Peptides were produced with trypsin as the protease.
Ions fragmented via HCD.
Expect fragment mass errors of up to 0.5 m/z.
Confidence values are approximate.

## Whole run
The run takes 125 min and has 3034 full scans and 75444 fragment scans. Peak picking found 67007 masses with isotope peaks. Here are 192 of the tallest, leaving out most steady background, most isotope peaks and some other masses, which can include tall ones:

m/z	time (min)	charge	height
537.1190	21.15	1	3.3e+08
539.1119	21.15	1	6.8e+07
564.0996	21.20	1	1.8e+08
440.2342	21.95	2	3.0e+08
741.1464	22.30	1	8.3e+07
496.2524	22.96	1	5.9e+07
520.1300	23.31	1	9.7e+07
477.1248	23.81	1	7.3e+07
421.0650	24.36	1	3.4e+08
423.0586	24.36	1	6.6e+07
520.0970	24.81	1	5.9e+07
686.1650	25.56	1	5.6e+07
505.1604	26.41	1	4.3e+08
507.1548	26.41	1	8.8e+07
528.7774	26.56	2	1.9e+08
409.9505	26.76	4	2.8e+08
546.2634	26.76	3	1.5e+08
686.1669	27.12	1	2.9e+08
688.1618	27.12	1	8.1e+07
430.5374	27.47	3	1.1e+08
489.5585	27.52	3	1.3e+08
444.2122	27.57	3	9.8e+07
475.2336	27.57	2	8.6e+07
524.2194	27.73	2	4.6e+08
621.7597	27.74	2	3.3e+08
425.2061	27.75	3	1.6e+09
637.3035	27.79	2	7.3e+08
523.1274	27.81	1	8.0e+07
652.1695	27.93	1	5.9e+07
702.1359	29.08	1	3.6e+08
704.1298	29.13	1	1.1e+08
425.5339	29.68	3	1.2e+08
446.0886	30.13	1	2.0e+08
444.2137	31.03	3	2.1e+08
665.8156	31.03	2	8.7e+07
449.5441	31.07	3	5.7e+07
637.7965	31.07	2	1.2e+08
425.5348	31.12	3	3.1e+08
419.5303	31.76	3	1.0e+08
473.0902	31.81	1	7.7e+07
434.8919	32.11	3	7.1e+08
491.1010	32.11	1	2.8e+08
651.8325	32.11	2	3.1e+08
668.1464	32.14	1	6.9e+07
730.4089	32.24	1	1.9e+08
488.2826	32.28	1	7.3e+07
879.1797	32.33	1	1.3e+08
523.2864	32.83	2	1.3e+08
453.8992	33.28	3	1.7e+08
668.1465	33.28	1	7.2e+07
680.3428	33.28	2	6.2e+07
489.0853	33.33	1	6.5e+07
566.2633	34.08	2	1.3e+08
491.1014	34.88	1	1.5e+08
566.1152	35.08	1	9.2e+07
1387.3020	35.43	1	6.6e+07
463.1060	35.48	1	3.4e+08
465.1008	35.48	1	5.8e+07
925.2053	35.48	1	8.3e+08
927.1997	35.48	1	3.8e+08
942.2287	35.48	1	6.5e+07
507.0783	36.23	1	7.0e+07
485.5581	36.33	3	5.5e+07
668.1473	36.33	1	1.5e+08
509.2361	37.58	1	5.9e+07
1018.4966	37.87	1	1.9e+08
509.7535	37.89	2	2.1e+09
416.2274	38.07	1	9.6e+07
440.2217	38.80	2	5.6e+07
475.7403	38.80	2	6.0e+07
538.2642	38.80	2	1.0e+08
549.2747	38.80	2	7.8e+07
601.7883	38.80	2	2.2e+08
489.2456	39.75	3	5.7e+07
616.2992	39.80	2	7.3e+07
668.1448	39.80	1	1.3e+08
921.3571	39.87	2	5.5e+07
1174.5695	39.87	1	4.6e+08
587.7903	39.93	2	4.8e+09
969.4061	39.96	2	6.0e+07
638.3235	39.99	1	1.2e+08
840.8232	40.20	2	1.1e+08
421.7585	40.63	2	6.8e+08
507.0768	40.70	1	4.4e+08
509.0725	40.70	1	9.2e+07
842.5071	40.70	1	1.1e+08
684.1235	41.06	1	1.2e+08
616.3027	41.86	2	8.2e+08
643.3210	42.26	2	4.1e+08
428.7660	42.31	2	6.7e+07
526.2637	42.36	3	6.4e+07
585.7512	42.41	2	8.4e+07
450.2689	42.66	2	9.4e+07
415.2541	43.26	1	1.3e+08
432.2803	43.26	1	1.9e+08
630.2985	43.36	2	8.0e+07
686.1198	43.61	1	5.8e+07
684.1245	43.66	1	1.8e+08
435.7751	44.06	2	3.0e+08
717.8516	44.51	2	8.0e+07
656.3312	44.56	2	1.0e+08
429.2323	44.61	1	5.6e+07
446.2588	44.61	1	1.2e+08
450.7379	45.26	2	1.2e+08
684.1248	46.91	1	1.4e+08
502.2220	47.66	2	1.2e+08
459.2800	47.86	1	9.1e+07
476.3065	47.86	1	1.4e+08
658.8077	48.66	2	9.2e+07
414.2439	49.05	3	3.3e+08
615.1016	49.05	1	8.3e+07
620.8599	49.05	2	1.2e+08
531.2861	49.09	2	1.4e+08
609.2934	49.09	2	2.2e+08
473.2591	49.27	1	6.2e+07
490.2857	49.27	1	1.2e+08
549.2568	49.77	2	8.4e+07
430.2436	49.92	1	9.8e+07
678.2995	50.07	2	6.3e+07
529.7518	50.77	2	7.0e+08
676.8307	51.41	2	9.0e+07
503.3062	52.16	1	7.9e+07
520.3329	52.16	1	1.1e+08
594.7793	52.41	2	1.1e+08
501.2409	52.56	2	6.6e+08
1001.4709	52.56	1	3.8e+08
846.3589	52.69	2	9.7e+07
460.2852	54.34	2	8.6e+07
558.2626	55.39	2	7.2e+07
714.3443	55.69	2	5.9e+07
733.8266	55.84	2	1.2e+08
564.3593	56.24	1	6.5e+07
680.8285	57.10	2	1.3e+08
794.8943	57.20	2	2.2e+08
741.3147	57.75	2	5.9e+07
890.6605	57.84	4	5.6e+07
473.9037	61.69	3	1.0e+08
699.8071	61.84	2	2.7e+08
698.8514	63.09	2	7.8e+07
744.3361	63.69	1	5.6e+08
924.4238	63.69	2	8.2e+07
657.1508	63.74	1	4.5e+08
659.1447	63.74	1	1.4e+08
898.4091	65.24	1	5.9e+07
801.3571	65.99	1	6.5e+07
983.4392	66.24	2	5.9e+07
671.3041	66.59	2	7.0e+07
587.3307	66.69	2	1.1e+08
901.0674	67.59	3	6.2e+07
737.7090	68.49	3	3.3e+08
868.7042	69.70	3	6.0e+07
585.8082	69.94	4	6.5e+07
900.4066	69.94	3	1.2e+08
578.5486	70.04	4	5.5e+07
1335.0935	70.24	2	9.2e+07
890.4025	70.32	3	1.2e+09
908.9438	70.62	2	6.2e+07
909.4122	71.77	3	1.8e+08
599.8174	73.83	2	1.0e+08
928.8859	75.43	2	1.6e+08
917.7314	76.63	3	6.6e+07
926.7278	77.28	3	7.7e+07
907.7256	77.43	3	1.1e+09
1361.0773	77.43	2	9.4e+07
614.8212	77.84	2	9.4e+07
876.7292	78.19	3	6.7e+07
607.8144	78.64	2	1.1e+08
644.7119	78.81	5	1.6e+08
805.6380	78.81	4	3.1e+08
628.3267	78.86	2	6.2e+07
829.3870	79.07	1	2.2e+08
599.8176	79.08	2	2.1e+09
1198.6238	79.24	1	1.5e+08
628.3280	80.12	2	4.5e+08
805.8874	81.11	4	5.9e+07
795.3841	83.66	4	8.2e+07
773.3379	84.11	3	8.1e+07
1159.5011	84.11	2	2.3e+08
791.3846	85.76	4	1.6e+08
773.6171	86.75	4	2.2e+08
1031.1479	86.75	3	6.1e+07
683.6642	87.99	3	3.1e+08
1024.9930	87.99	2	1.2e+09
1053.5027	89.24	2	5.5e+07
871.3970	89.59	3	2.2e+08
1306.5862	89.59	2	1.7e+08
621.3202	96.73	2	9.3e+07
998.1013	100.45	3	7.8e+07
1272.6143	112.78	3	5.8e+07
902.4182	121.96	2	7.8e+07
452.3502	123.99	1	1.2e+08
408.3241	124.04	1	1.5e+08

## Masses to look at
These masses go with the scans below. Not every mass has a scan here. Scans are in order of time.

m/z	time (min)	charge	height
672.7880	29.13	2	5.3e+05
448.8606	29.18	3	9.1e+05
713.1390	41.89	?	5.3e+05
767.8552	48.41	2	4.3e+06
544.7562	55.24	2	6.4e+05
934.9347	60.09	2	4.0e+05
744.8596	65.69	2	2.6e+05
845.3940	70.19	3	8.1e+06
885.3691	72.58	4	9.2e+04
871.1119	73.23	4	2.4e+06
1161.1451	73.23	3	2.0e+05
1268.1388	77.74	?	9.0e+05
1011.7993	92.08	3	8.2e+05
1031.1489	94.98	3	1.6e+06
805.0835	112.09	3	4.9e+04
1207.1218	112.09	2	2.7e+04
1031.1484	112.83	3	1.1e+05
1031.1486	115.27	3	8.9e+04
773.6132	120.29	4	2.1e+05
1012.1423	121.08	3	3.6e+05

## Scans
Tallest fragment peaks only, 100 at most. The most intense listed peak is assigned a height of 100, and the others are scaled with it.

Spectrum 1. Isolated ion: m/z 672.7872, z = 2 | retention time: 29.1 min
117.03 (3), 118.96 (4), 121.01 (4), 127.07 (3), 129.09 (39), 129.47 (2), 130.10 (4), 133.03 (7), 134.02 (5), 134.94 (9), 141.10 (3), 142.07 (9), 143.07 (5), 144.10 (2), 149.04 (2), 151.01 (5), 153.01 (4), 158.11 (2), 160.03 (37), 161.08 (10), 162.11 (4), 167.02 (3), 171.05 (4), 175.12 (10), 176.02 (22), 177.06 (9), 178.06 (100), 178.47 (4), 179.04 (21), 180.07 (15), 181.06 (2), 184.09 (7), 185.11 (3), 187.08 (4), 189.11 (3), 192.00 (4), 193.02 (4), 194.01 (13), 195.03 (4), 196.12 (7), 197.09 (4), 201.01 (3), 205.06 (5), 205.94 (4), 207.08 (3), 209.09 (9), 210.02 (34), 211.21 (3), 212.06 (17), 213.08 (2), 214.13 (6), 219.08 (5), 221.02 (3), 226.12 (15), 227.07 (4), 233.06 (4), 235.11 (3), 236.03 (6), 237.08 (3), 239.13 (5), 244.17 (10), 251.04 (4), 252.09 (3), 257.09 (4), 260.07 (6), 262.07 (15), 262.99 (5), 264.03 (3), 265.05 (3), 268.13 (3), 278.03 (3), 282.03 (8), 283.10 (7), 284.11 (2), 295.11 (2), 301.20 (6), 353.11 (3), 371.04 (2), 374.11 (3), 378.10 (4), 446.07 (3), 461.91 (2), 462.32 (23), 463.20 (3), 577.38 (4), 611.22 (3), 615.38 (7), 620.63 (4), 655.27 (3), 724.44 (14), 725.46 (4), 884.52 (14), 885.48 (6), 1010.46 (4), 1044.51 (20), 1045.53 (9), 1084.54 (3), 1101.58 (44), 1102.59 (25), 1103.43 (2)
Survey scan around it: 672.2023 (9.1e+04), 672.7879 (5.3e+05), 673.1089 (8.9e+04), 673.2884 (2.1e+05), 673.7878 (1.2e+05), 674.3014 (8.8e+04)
Ion assignments: 175.12 y1 | 462.32 y4 | 577.38 y5 | 724.44 y6 | 884.52 y7 | 1044.51 y8 | 1101.58 y9 | 244.17 b2 | 301.20 b3 | 158.11 y1-NH3 | 226.12 b2-H2O | 463.20 y4 13C | 725.46 y6 13C | 885.48 y7 13C | 1045.53 y8 13C | 1102.59 y9 13C
Interpretation: DKGC(cam)C(cam)FDSTVR
Probability correct: 99%
Could also be: none

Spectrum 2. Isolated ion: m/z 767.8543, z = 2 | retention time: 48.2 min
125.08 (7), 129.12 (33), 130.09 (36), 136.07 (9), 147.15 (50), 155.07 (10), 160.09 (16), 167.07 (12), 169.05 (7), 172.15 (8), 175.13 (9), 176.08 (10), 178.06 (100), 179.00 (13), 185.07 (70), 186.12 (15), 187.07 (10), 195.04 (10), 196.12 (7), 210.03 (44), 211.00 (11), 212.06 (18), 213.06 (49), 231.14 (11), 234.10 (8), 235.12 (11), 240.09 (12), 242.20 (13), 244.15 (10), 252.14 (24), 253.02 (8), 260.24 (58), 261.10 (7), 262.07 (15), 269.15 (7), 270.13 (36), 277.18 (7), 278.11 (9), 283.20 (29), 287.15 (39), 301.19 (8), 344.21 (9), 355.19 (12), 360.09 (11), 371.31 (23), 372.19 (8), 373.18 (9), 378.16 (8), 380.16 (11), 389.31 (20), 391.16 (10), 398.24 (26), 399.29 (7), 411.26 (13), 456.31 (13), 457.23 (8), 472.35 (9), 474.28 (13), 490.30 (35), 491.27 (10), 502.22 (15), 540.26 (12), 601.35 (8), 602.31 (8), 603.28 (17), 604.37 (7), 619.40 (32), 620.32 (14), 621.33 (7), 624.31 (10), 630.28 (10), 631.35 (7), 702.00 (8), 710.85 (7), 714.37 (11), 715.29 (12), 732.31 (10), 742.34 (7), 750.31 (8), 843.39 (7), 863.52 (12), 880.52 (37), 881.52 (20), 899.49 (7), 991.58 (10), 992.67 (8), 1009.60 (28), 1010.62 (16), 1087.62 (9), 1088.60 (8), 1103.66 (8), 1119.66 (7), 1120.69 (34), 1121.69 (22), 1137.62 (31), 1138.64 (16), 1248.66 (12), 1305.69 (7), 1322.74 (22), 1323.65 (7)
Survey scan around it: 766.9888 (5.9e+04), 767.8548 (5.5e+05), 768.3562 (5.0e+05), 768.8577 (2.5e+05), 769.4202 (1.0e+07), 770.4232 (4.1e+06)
Ion assignments: 147.15 y1 | 260.24 y2 | 389.31 y3 | 490.30 y4 | 619.40 y5 | 880.52 y7 | 1009.60 y8 | 1137.62 y9 | 1322.74 y11 | 213.06 b2 | 270.13 b3 | 398.24 b4 | 129.12 y1-H2O | 371.31 y3-H2O | 472.35 y4-H2O | 601.35 y5-H2O | 863.52 y7-NH3 | 991.58 y8-H2O | 1119.66 y9-H2O | 1248.66 y10-NH3 | 1305.69 y11-NH3 | 252.14 b3-H2O | 380.16 b4-H2O | 899.49 b8-NH3 | 185.07 a2 | 242.20 a3 or y2-H2O | 372.19 y3-H2O 13C | 399.29 b4 13C | 491.27 y4 13C | 620.32 y5 13C | 881.52 y7 13C | 992.67 y8-H2O 13C | 1010.62 y8 13C | 1138.64 y9 13C | 1323.65 y11 13C
Interpretation: DPGQQENFETELK
Probability correct: 99%
Could also be: none

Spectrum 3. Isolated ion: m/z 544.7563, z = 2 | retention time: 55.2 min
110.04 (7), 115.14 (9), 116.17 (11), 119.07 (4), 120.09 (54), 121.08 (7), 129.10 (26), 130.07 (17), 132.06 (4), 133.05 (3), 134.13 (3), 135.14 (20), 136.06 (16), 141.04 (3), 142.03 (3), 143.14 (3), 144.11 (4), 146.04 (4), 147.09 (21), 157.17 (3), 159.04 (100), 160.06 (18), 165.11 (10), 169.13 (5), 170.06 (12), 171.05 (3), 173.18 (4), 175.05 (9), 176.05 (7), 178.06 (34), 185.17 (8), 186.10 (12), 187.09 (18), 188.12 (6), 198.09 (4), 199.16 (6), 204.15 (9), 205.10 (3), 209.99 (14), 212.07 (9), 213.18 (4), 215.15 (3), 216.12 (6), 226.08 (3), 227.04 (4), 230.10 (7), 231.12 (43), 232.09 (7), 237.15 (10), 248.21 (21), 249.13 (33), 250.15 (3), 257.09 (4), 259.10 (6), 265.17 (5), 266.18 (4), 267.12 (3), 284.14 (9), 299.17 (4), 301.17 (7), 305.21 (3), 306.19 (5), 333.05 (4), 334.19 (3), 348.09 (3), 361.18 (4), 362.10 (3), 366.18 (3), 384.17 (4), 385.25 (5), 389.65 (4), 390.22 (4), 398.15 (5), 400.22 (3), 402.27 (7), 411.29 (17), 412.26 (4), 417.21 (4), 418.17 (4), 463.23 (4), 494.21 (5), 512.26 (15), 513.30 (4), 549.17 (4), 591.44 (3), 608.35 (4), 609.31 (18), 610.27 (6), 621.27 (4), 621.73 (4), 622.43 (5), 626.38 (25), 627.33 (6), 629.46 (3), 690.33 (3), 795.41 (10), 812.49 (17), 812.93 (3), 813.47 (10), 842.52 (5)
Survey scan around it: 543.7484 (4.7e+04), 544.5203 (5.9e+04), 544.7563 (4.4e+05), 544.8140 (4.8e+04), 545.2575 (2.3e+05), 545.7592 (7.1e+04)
Ion assignments: 147.09 y1 | 248.21 y2 | 411.29 y3 | 512.26 y4 | 626.38 y5 | 812.49 y6 | 463.23 b3 | 129.10 y1-H2O | 608.35 y5-H2O | 609.31 y5-NH3 | 795.41 y6-NH3 | 259.10 b2-H2O | 249.13 a2 | 120.09 Imm-F | 159.04 Imm-W | 412.26 y3 13C | 513.30 y4 13C | 610.27 y5-NH3 13C | 627.33 y5 13C
Interpretation: EFWNTYTK
Probability correct: 99%
Could also be: none

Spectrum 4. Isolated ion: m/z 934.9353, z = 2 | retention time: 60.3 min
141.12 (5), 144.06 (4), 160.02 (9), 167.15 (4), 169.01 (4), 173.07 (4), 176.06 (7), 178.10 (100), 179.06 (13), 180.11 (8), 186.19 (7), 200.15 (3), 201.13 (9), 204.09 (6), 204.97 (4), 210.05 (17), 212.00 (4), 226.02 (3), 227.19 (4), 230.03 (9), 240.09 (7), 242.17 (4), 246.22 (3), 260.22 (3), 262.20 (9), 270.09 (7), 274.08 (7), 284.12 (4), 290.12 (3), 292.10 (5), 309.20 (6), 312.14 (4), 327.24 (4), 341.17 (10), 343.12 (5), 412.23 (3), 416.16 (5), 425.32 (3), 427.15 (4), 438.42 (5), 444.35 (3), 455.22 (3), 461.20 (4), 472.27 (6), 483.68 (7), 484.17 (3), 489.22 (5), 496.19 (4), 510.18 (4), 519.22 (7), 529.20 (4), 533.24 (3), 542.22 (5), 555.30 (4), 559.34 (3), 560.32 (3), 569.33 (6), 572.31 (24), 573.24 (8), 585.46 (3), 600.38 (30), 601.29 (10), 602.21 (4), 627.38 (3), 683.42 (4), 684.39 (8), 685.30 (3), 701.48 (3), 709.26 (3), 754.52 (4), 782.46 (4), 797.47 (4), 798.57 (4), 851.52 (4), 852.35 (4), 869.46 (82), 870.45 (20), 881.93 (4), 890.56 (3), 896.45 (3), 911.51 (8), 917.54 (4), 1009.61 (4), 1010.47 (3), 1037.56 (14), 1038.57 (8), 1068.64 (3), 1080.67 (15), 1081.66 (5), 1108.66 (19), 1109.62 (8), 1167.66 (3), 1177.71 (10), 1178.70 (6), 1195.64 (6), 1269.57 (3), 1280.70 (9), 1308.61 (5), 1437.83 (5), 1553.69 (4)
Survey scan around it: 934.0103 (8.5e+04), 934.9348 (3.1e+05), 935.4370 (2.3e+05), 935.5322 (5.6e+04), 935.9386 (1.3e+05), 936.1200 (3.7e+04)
Ion assignments: 1269.57 y13 | 343.12 b3 | 472.27 b4 | 529.20 b5 | 600.38 b6 | 754.52 b8 | 869.46 b9 | 1037.56 b11 | 1108.66 b12 | 1195.64 b13 | 1308.61 b14 | 1437.83 b15 | 455.22 b4-NH3 | 851.52 b9-H2O | 1177.71 b13-H2O | 444.35 a4 | 572.31 a6 | 1080.67 a12 | 1280.70 a14 | 601.29 b6 13C | 870.45 b9 13C | 1038.57 b11 13C | 1109.62 b12 13C
Interpretation: RGEEGAPGDPAASLEDNLA
Probability correct: 99%
Could also be: none

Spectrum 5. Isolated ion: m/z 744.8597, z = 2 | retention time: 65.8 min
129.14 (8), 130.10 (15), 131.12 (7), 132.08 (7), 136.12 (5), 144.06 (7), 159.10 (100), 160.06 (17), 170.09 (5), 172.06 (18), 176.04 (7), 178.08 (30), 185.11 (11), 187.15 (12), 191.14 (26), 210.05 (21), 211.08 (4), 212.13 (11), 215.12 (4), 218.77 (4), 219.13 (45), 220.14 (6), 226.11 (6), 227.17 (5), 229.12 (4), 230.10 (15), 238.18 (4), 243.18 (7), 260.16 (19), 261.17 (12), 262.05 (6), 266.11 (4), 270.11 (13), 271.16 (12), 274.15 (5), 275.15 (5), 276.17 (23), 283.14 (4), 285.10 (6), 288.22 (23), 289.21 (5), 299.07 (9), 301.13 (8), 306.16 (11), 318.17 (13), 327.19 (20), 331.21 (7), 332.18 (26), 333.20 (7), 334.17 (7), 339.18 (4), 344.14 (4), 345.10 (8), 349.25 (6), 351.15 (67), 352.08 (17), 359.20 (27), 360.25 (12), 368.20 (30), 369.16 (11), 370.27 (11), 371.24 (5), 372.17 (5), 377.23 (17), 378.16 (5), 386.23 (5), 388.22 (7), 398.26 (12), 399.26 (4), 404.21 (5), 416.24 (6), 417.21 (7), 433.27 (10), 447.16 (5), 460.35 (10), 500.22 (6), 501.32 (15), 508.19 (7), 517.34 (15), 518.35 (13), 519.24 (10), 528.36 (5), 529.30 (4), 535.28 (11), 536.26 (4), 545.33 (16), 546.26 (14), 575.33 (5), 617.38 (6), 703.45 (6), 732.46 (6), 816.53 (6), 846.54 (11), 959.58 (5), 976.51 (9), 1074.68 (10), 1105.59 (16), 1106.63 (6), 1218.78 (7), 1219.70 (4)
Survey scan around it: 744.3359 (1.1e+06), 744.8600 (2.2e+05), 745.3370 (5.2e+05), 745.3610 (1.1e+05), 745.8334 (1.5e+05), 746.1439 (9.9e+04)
Ion assignments: 274.15 y2 | 460.35 y4 | 575.33 y5 | 703.45 y6 | 816.53 y7 | 976.51 y8 | 1105.59 y9 | 172.06 b2 | 386.23 y3-NH3 | 144.06 a2 | 243.18 a3 | 1106.63 y9 13C
Interpretation: GNVLEC(cam)LQDGERV
Probability correct: 90%
Could also be: none

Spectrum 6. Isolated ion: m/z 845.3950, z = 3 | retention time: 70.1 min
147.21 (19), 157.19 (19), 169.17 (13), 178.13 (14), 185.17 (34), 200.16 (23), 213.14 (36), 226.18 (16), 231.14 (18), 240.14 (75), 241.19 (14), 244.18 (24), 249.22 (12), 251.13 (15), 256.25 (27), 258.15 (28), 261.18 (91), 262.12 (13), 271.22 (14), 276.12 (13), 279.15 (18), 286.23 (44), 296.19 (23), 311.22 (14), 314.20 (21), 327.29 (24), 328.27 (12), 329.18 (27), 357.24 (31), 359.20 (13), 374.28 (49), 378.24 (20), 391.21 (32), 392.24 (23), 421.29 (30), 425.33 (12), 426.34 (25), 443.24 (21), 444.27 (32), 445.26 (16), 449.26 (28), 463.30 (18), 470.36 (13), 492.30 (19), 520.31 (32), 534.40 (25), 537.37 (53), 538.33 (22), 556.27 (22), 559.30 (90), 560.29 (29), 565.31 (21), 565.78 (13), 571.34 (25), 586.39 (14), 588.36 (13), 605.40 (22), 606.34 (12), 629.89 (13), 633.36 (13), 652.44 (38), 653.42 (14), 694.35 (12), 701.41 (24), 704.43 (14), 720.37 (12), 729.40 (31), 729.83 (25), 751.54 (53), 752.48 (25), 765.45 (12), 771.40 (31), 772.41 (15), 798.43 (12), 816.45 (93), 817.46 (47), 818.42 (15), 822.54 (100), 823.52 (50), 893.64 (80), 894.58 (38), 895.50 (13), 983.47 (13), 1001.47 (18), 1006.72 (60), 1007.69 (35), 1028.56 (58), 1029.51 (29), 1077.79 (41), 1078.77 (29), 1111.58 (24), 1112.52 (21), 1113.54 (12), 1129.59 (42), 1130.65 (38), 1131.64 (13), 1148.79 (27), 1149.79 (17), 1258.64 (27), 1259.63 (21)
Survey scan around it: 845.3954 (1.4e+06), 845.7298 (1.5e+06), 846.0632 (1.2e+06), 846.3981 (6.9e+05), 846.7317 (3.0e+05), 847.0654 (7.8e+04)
Ion assignments: 147.21 y1 | 261.18 y2 | 374.28 y3 | 537.37 y4 | 652.44 y5 | 751.54 y6 | 822.54 y7 | 893.64 y8 | 1006.72 y9 | 1077.79 y10 | 1148.79 y11 | 426.34 b4 | 586.39 b5 | 701.41 b6 | 816.45 b7 | 1028.56 b9 | 1129.59 b10 | 565.31 b10++ | 1258.64 b11 | 629.89 b11++ | 729.40 b13++ | 798.43 b7-H2O | 1111.58 b10-H2O | 327.29 a3 | 538.33 y4 13C | 653.42 y5 13C | 752.48 y6 13C | 817.46 b7 13C | 823.52 y7 13C | 894.58 y8 13C | 1007.69 y9 13C | 1029.51 b9 13C | 1078.77 y10 13C | 1130.65 b10 13C | 1149.79 y11 13C | 1259.63 b11 13C
Interpretation: KEPAC(cam)DDPDTEQAALAAVDYINK
Probability correct: 99%
Could also be: none

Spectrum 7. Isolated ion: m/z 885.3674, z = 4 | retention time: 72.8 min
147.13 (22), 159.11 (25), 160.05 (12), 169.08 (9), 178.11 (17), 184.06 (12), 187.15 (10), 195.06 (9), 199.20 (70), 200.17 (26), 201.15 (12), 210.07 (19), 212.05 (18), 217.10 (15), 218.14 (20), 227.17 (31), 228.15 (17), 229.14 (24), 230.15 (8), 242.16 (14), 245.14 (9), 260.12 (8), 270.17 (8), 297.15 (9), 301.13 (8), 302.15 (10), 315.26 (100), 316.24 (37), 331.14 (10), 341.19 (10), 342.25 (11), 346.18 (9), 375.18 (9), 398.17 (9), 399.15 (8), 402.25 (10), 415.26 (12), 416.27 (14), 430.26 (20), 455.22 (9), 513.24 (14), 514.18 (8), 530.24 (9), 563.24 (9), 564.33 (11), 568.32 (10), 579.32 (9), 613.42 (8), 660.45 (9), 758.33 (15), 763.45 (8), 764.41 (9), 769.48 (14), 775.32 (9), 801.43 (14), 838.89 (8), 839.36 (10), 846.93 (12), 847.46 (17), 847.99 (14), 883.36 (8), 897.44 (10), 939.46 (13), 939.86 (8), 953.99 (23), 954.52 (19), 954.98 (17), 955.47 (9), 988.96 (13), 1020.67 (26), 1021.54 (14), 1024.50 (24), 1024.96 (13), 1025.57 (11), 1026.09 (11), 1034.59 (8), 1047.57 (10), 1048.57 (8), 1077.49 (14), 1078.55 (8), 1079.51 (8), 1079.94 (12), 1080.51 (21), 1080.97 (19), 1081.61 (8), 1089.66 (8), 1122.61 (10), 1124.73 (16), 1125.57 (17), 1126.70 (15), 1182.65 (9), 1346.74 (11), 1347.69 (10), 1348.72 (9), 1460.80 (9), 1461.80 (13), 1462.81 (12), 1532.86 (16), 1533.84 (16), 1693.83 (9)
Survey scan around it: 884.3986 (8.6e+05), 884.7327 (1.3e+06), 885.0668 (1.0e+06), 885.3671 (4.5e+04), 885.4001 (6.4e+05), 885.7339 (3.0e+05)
Ion assignments: 563.24 y5 | 883.36 y7 | 1077.49 y8 | 988.96 y15++ | 1024.50 y16++ | 242.16 b2 | 301.13 a3 | 159.11 Imm-W | 1078.55 y8 13C
Interpretation: LQSGAWGC(cam)C(cam)PFVQAVC(cam)C(cam)EDHVH(cam)C(cam)C(cam)PSGFR
Probability correct: 25%
Could also be: LQSGAWGC(cam)C(cam)PFVQAVC(cam)C(cam)EDH(cam)VHC(cam)C(cam)PSGFR (confidence 10%)
The doubt is over which residue is modified.

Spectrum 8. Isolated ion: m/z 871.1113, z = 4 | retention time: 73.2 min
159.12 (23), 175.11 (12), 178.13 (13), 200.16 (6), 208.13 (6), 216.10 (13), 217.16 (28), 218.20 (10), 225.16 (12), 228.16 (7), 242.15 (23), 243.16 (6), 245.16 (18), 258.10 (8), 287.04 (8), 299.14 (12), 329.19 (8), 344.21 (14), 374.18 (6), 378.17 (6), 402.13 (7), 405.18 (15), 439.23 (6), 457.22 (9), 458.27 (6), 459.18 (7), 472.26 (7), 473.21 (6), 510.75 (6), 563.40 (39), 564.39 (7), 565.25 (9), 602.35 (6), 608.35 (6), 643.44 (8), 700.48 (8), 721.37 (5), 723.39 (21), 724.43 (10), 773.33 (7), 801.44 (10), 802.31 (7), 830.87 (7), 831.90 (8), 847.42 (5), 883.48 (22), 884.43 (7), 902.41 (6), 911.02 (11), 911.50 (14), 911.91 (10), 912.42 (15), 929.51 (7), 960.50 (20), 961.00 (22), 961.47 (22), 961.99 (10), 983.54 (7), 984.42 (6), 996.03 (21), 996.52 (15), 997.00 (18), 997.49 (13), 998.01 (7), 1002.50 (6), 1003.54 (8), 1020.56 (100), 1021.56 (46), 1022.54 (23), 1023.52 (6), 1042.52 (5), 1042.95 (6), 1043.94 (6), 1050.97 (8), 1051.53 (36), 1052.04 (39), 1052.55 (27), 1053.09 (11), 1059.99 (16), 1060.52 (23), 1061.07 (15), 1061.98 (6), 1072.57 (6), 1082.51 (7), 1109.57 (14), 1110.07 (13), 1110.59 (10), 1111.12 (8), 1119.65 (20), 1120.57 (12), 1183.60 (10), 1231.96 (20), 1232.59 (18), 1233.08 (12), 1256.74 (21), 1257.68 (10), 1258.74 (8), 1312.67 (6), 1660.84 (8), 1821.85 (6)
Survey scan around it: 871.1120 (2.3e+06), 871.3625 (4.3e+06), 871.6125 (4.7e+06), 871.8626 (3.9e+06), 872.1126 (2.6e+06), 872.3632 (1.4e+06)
Ion assignments: 175.11 y1 | 563.40 y5 | 723.39 y6 | 883.48 y7 | 1119.65 y9 | 1256.74 y10 | 1660.84 y13 | 830.87 y13++ | 911.02 y14++ | 960.50 y15++ | 996.03 y16++ | 1059.99 y17++ | 1109.57 y18++ | 1052.04 y26+++ | 242.15 b2 | 329.19 b3 | 457.22 b5 | 643.44 b6 | 700.48 b7 | 1821.85 b16 | 1003.54 b9-NH3 or y8-NH3 | 1020.56 y8 or b9 | 1231.96 y20++ or b21++ | 159.12 Imm-W | 564.39 y5 13C | 724.43 y6 13C | 884.43 y7 13C | 1120.57 y9 13C | 1257.68 y10 13C
Interpretation: LQSGAWGC(cam)C(cam)PFVQAVC(cam)C(cam)EDHVHC(cam)C(cam)PSGFR
Probability correct: 99%
Could also be: none

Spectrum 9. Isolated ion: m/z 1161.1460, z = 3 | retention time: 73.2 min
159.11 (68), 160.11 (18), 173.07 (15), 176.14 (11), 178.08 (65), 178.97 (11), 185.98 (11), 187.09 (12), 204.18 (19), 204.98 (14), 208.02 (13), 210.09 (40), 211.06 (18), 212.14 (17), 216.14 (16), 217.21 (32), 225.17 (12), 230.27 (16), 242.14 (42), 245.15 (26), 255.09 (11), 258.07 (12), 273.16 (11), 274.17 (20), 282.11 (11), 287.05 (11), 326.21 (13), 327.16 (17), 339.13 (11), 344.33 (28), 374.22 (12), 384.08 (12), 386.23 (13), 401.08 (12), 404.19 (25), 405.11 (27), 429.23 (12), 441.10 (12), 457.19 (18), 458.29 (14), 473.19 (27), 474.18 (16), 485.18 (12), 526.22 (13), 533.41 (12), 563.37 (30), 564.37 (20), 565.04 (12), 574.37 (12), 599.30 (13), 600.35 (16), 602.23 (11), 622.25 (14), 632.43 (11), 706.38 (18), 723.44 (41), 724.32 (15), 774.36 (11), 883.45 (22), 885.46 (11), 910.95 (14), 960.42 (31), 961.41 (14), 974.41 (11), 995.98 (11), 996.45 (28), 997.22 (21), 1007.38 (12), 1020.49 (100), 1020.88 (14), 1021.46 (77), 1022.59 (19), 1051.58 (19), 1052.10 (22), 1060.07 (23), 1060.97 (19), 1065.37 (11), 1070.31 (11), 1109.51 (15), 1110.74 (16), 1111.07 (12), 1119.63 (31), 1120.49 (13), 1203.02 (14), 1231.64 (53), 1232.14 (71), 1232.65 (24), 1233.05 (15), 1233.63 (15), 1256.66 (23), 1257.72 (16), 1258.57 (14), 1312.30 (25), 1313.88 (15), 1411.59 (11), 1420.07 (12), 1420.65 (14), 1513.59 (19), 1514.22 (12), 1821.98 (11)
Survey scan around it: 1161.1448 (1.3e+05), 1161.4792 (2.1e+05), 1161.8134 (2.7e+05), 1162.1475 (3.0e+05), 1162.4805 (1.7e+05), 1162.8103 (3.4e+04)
The same neutral mass as scan 8, at another charge and at about the same time. Recurring here: that scan's y7, y9, y10, y14++, y15++, y16++, y17++ and y18++.
Ion assignments: 563.37 y5 | 723.44 y6 | 883.45 y7 | 1119.63 y9 | 1256.66 y10 | 910.95 y14++ | 960.42 y15++ | 995.98 y16++ | 1060.07 y17++ | 1109.51 y18++ | 1420.07 y23++ | 242.14 b2 | 386.23 b4 | 1821.98 b16 | 706.38 y6-NH3 | 225.17 b2-NH3 | 1020.49 y8 or b9 | 1231.64 y20++ or b21++ | 159.11 Imm-W | 724.32 y6 13C | 1120.49 y9 13C | 1257.72 y10 13C
Interpretation: LQSGAWGC(cam)C(cam)PFVQAVC(cam)C(cam)EDHVHC(cam)C(cam)PSGFR
Probability correct: 99%
Could also be: none

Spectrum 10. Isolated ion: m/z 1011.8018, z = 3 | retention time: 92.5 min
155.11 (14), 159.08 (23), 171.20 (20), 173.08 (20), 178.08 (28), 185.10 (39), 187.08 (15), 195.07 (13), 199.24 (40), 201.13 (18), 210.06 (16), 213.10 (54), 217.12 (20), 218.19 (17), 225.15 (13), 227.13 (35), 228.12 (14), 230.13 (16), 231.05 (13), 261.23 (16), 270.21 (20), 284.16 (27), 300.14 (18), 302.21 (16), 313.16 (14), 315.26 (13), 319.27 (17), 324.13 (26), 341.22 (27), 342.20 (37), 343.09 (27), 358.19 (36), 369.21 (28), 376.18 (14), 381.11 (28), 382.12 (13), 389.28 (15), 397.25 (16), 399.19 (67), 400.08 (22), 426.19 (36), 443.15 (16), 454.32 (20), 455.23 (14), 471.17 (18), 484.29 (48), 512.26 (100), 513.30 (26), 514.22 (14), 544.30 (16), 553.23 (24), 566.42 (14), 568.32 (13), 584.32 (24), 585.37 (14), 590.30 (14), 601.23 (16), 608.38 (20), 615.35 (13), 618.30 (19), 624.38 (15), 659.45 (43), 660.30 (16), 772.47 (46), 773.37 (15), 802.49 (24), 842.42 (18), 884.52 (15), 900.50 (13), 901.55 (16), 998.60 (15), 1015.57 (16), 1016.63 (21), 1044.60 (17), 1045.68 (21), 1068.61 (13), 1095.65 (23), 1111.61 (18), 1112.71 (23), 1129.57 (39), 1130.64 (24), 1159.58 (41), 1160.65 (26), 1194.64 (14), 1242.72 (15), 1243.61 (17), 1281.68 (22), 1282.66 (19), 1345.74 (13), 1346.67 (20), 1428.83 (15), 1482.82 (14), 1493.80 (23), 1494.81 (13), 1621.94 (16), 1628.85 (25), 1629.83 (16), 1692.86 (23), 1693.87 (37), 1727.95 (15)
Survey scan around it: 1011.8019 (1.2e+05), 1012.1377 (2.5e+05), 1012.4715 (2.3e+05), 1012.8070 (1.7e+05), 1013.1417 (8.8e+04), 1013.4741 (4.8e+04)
Ion assignments: 218.19 y2 | 319.27 y3 | 624.38 y6 | 1044.60 y10 | 1159.58 y11 | 1345.74 y13 | 1692.86 y16 | 1346.67 y25++ | 213.10 b2 | 342.20 b3 | 399.19 b4 | 512.26 b5 | 659.45 b6 | 772.47 b7 | 900.50 b8 | 1015.57 b9 | 1129.57 b10 | 1242.72 b11 | 201.13 y2-NH3 | 302.21 y3-NH3 | 324.13 b3-H2O | 1111.61 b10-H2O | 185.10 a2 | 484.29 a5 | 400.08 b4 13C | 513.30 b5 13C | 660.30 b6 13C | 773.37 b7 13C | 1130.64 b10 13C | 1160.65 y11 13C
Interpretation: DPEGLFLQDNIVAEFSVDEN(-nh3)GHM(ox)SATAK
Probability correct: 60%
Could also be: none

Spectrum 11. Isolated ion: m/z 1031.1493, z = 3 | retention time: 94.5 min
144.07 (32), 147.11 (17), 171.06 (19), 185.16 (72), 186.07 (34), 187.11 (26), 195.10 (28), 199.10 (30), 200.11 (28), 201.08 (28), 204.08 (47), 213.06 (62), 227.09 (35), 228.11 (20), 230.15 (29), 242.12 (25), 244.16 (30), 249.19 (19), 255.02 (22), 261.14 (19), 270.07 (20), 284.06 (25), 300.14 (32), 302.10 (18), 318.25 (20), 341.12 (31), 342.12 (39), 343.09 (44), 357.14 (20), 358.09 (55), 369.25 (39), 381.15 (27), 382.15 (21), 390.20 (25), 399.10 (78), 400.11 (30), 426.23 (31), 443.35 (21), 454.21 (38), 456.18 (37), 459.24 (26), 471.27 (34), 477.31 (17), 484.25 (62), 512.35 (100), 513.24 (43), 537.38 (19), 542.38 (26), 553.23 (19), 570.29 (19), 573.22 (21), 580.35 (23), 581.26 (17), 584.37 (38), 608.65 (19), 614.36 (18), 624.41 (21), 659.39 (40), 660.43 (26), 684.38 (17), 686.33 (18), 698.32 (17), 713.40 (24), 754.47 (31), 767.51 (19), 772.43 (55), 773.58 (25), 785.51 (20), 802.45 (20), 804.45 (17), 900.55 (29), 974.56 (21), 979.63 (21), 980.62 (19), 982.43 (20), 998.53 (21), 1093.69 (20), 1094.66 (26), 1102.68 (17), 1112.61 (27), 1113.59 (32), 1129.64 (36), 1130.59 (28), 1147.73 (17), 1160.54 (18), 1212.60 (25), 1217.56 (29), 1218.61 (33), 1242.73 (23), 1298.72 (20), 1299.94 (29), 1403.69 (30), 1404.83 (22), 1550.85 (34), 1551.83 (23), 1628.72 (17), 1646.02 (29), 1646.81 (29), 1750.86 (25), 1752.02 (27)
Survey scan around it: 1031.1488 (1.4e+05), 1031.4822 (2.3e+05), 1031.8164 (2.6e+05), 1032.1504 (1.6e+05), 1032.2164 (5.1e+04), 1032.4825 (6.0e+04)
Ion assignments: 147.11 y1 | 390.20 y4 | 477.31 y5 | 802.45 y7 | 1102.68 y10 | 1217.56 y11 | 1403.69 y13 | 1550.85 y14 | 1750.86 y16 | 584.37 y16+++ | 982.43 y18++ | 1160.54 y21++ | 213.06 b2 | 342.12 b3 | 399.10 b4 | 512.35 b5 | 659.39 b6 | 772.43 b7 | 900.55 b8 | 1129.64 b10 | 201.08 y2-NH3 | 459.24 y5-H2O | 785.51 y7-NH3 | 1298.72 y12-H2O | 195.10 b2-H2O | 381.15 b4-H2O | 754.47 b7-H2O | 998.53 b9-NH3 | 1112.61 b10-NH3 | 185.16 a2 | 1242.73 b11 or b22++ | 400.11 b4 13C | 513.24 b5 13C | 773.58 b7 13C | 1130.59 b10 13C | 1404.83 y13 13C | 1551.83 y14 13C | 1752.02 y16 13C
Interpretation: DPEGLFLQDNIVAEFSVDENGH(cam)MSATAK
Probability correct: 45%
Could also be: DPEGLFLQDNIVAEFSVDE(cam)NGHMSATAK (confidence 20%)
The doubt is over which residue is modified.

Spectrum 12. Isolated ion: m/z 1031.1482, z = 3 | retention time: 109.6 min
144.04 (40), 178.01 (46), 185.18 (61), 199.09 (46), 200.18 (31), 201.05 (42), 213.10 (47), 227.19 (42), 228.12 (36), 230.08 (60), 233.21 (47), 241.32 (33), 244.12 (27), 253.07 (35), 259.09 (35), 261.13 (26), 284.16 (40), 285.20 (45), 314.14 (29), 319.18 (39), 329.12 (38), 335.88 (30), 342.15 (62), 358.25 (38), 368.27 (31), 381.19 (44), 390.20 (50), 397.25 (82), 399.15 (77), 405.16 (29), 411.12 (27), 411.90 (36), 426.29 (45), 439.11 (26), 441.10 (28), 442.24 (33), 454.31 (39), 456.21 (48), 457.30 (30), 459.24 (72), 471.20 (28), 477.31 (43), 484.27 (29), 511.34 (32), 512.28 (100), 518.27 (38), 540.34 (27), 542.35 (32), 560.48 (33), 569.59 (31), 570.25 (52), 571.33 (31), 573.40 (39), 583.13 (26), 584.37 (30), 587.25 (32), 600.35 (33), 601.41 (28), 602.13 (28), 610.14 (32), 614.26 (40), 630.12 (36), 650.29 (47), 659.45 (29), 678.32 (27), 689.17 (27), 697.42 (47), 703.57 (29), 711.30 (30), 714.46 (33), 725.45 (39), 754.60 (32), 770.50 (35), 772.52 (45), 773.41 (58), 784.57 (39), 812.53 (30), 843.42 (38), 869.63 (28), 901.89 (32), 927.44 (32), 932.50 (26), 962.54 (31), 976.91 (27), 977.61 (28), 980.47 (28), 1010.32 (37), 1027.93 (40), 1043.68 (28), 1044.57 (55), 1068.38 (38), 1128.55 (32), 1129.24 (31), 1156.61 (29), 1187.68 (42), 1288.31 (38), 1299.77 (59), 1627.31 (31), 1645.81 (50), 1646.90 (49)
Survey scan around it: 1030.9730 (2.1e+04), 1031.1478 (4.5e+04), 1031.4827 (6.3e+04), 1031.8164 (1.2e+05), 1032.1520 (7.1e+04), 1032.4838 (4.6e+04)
Ion assignments: none
Interpretation: none found

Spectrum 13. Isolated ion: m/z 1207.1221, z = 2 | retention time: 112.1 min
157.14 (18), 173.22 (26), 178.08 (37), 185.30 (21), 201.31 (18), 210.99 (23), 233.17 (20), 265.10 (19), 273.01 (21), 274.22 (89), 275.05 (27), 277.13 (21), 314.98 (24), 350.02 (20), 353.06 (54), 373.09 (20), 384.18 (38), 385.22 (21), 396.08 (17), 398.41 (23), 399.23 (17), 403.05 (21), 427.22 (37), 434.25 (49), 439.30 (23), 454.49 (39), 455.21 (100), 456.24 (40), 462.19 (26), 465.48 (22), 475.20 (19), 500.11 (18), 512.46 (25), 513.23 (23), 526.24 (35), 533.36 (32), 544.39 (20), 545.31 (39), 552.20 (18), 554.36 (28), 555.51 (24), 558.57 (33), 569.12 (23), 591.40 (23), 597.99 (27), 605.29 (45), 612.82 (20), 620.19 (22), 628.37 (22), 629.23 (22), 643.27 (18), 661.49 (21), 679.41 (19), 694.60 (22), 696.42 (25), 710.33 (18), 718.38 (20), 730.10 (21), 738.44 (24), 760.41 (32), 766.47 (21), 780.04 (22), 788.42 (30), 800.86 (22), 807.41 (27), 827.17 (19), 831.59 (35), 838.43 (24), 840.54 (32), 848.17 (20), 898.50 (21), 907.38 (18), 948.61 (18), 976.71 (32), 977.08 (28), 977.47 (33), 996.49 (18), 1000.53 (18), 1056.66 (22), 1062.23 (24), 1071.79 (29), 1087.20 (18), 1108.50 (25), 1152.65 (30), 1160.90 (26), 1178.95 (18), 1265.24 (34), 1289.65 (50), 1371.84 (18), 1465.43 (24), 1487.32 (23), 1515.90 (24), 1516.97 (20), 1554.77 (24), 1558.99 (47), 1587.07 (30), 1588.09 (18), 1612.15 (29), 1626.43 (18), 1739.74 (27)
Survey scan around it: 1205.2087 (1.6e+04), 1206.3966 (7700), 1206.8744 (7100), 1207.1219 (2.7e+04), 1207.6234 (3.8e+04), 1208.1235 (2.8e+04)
Ion assignments: 434.25 y4 | 661.49 y6 | 760.41 y7 | 976.71 y9 | 1160.90 y11 | 1289.65 y12 | 1515.90 y14 | 1587.07 y15 | 274.22 b3 | 898.50 b9 | 544.39 y5-H2O | 353.06 b4-H2O | 710.33 b7-H2O | 1516.97 y14 13C | 1588.09 y15 13C
Interpretation: EGSPLEDVALLEALSEVVQGTEK
Probability correct: 90%
Could also be: none

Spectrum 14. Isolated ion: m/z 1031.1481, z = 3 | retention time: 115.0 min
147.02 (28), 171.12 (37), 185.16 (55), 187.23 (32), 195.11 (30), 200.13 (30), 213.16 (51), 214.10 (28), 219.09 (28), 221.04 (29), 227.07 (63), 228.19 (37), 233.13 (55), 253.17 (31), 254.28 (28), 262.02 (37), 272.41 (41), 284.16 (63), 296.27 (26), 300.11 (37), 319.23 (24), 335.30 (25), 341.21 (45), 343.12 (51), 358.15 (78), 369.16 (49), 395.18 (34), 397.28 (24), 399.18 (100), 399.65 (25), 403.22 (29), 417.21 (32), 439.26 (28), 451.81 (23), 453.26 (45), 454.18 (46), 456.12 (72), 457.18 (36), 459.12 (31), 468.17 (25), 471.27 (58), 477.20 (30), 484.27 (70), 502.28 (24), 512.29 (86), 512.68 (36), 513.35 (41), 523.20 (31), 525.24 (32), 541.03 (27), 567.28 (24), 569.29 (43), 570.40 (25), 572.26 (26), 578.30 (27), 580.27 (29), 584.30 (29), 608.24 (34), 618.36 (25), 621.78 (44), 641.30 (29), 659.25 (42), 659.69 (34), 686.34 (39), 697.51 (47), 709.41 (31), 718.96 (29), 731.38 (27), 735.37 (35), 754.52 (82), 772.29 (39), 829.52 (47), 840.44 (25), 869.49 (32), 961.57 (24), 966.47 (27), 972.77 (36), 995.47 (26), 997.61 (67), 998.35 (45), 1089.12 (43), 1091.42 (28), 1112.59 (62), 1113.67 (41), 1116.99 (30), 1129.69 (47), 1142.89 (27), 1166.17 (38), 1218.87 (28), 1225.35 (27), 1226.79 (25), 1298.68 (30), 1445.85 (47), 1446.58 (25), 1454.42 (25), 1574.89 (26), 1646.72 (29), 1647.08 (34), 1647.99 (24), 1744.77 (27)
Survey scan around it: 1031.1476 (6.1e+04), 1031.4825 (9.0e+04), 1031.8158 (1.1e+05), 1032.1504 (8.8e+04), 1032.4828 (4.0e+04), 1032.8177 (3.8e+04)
Ion assignments: 147.02 y1 | 319.23 y3 | 477.20 y5 | 608.24 y6 | 840.44 y15++ | 213.16 b2 | 399.18 b4 | 512.29 b5 | 659.25 b6 | 772.29 b7 | 1129.69 b10 | 995.47 b18++ | 1116.99 b20++ | 641.30 b6-H2O | 185.16 a2 | 200.13 y2-H2O or b4++
Interpretation: DPEGLFLQDNIVAEFSVDENGH(cam)MSATAK
Probability correct: 35%
Could also be: DPEGLFLQDNIVAE(cam)FSVDENGHMSATAK (confidence 20%); DPEGLFLQDNIVAEFSVD(cam)ENGHMSATAK (confidence 10%); DPEGLFLQDNIVAEFSVDE(cam)NGHMSATAK (confidence 5%)
The doubt is over which residue is modified.

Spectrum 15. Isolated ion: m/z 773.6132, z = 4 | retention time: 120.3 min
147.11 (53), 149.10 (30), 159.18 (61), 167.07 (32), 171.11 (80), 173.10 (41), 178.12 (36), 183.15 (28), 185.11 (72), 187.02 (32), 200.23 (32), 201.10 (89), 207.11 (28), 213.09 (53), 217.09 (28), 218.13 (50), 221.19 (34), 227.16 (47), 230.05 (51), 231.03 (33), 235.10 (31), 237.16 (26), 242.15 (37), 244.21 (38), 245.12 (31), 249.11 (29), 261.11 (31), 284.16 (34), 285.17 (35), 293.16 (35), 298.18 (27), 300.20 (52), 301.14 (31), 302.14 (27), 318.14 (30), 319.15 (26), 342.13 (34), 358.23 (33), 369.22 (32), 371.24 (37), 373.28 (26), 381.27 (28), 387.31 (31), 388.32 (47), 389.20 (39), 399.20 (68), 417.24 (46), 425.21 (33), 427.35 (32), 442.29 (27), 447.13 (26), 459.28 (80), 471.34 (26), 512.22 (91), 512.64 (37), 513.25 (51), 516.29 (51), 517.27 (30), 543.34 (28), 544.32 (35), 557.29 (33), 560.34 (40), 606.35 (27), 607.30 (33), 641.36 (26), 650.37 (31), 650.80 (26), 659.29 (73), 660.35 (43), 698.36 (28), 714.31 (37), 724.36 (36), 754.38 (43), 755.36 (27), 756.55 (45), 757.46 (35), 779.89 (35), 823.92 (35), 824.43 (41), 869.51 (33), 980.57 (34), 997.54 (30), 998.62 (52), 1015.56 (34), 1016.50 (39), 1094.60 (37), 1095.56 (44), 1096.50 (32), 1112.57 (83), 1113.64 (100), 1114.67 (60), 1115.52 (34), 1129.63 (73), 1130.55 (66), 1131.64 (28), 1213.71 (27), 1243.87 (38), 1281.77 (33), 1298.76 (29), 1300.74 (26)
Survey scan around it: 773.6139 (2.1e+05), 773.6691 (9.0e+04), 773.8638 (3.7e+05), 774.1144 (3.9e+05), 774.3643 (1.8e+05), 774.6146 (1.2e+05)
Ion assignments: 147.11 y1 | 218.13 y2 | 319.15 y3 | 213.09 b2 | 342.13 b3 | 399.20 b4 | 512.22 b5 | 659.29 b6 | 1015.56 b9 | 373.28 y4-NH3 | 641.36 b6-H2O | 185.11 a2
Interpretation: DPEGLFLQDNIVAEFSVDENGH(cam)MSATAK
Probability correct: 30%
Could also be: DPEGLFLQDNIVAE(cam)FSVDENGHMSATAK (confidence 10%); DPEGLFLQDNIVAEFSVDE(cam)NGHMSATAK (confidence 10%); DPEGLFLQDNIVAEFSVDENGHM(cam)SATAK (confidence 10%)
The doubt is over which residue is modified.

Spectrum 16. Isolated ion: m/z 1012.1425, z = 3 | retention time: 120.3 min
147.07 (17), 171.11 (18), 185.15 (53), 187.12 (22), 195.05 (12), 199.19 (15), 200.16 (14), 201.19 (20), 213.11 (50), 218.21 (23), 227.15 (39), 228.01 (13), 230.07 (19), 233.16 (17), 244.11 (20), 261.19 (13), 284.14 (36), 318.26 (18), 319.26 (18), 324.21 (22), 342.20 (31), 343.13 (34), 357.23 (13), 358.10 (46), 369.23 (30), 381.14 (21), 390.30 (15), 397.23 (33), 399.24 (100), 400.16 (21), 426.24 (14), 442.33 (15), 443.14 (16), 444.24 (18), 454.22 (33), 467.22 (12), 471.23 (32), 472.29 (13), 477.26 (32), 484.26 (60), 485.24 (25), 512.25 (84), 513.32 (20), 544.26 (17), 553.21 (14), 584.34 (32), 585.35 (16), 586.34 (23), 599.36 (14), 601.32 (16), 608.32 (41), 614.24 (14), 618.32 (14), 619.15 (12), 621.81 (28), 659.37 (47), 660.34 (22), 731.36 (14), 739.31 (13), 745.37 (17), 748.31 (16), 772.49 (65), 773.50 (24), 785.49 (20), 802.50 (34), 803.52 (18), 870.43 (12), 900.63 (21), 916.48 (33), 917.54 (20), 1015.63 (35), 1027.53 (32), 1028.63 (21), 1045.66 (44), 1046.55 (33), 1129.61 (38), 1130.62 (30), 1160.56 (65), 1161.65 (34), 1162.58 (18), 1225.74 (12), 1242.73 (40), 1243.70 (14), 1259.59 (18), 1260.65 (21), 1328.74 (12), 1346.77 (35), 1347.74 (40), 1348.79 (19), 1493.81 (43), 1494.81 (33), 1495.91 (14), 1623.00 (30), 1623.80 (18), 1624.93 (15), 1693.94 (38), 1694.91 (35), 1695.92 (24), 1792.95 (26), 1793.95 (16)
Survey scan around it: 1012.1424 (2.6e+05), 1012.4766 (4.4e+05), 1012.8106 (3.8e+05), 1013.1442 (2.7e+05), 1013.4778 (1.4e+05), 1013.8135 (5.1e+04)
Ion assignments: 147.07 y1 | 218.21 y2 | 319.26 y3 | 390.30 y4 | 477.26 y5 | 608.32 y6 | 745.37 y7 | 802.50 y8 | 916.48 y9 | 1045.66 y10 | 1160.56 y11 | 1259.59 y12 | 1346.77 y13 | 1493.81 y14 | 1693.94 y16 | 1792.95 y17 | 213.11 b2 | 342.20 b3 | 399.24 b4 | 512.25 b5 | 659.37 b6 | 772.49 b7 | 900.63 b8 | 1015.63 b9 | 1129.61 b10 | 1242.73 b11 | 201.19 y2-NH3 | 785.49 y8-NH3 | 1328.74 y13-H2O | 324.21 b3-H2O | 381.14 b4-H2O | 1225.74 b11-NH3 | 185.15 a2 | 400.16 b4 13C | 513.32 b5 13C | 660.34 b6 13C | 773.50 b7 13C | 803.52 y8 13C | 917.54 y9 13C | 1046.55 y10 13C | 1130.62 b10 13C | 1161.65 y11 13C | 1243.70 b11 13C | 1494.81 y14 13C | 1694.91 y16 13C | 1793.95 y17 13C
Interpretation: DPEGLFLQDNIVAEFSVDENGHMSATAK
Probability correct: 99%
Could also be: none

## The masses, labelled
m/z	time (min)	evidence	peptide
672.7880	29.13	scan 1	DKGC(cam)C(cam)FDSTVR
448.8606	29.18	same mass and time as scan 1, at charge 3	DKGC(cam)C(cam)FDSTVR
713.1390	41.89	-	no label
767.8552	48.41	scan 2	DPGQQENFETELK
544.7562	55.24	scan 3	EFWNTYTK
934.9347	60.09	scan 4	RGEEGAPGDPAASLEDNLA
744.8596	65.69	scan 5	GNVLEC(cam)LQDGERV
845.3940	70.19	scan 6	KEPAC(cam)DDPDTEQAALAAVDYINK
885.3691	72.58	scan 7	LQSGAWGC(cam)C(cam)PFVQAVC(cam)C(cam)EDHVH(cam)C(cam)C(cam)PSGFR (only a guess)
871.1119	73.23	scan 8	LQSGAWGC(cam)C(cam)PFVQAVC(cam)C(cam)EDHVHC(cam)C(cam)PSGFR
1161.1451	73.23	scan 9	LQSGAWGC(cam)C(cam)PFVQAVC(cam)C(cam)EDHVHC(cam)C(cam)PSGFR
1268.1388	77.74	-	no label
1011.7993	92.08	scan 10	DPEGLFLQDNIVAEFSVDEN(-nh3)GHM(ox)SATAK (uncertain)
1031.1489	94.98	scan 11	DPEGLFLQDNIVAEFSVDENGH(cam)MSATAK (only a guess)
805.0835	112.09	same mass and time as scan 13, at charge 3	EGSPLEDVALLEALSEVVQGTEK
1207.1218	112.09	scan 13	EGSPLEDVALLEALSEVVQGTEK
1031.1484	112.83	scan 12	no label
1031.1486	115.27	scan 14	DPEGLFLQDNIVAEFSVDENGH(cam)MSATAK (only a guess)
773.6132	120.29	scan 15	DPEGLFLQDNIVAEFSVDENGH(cam)MSATAK (only a guess)
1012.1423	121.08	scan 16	DPEGLFLQDNIVAEFSVDENGHMSATAK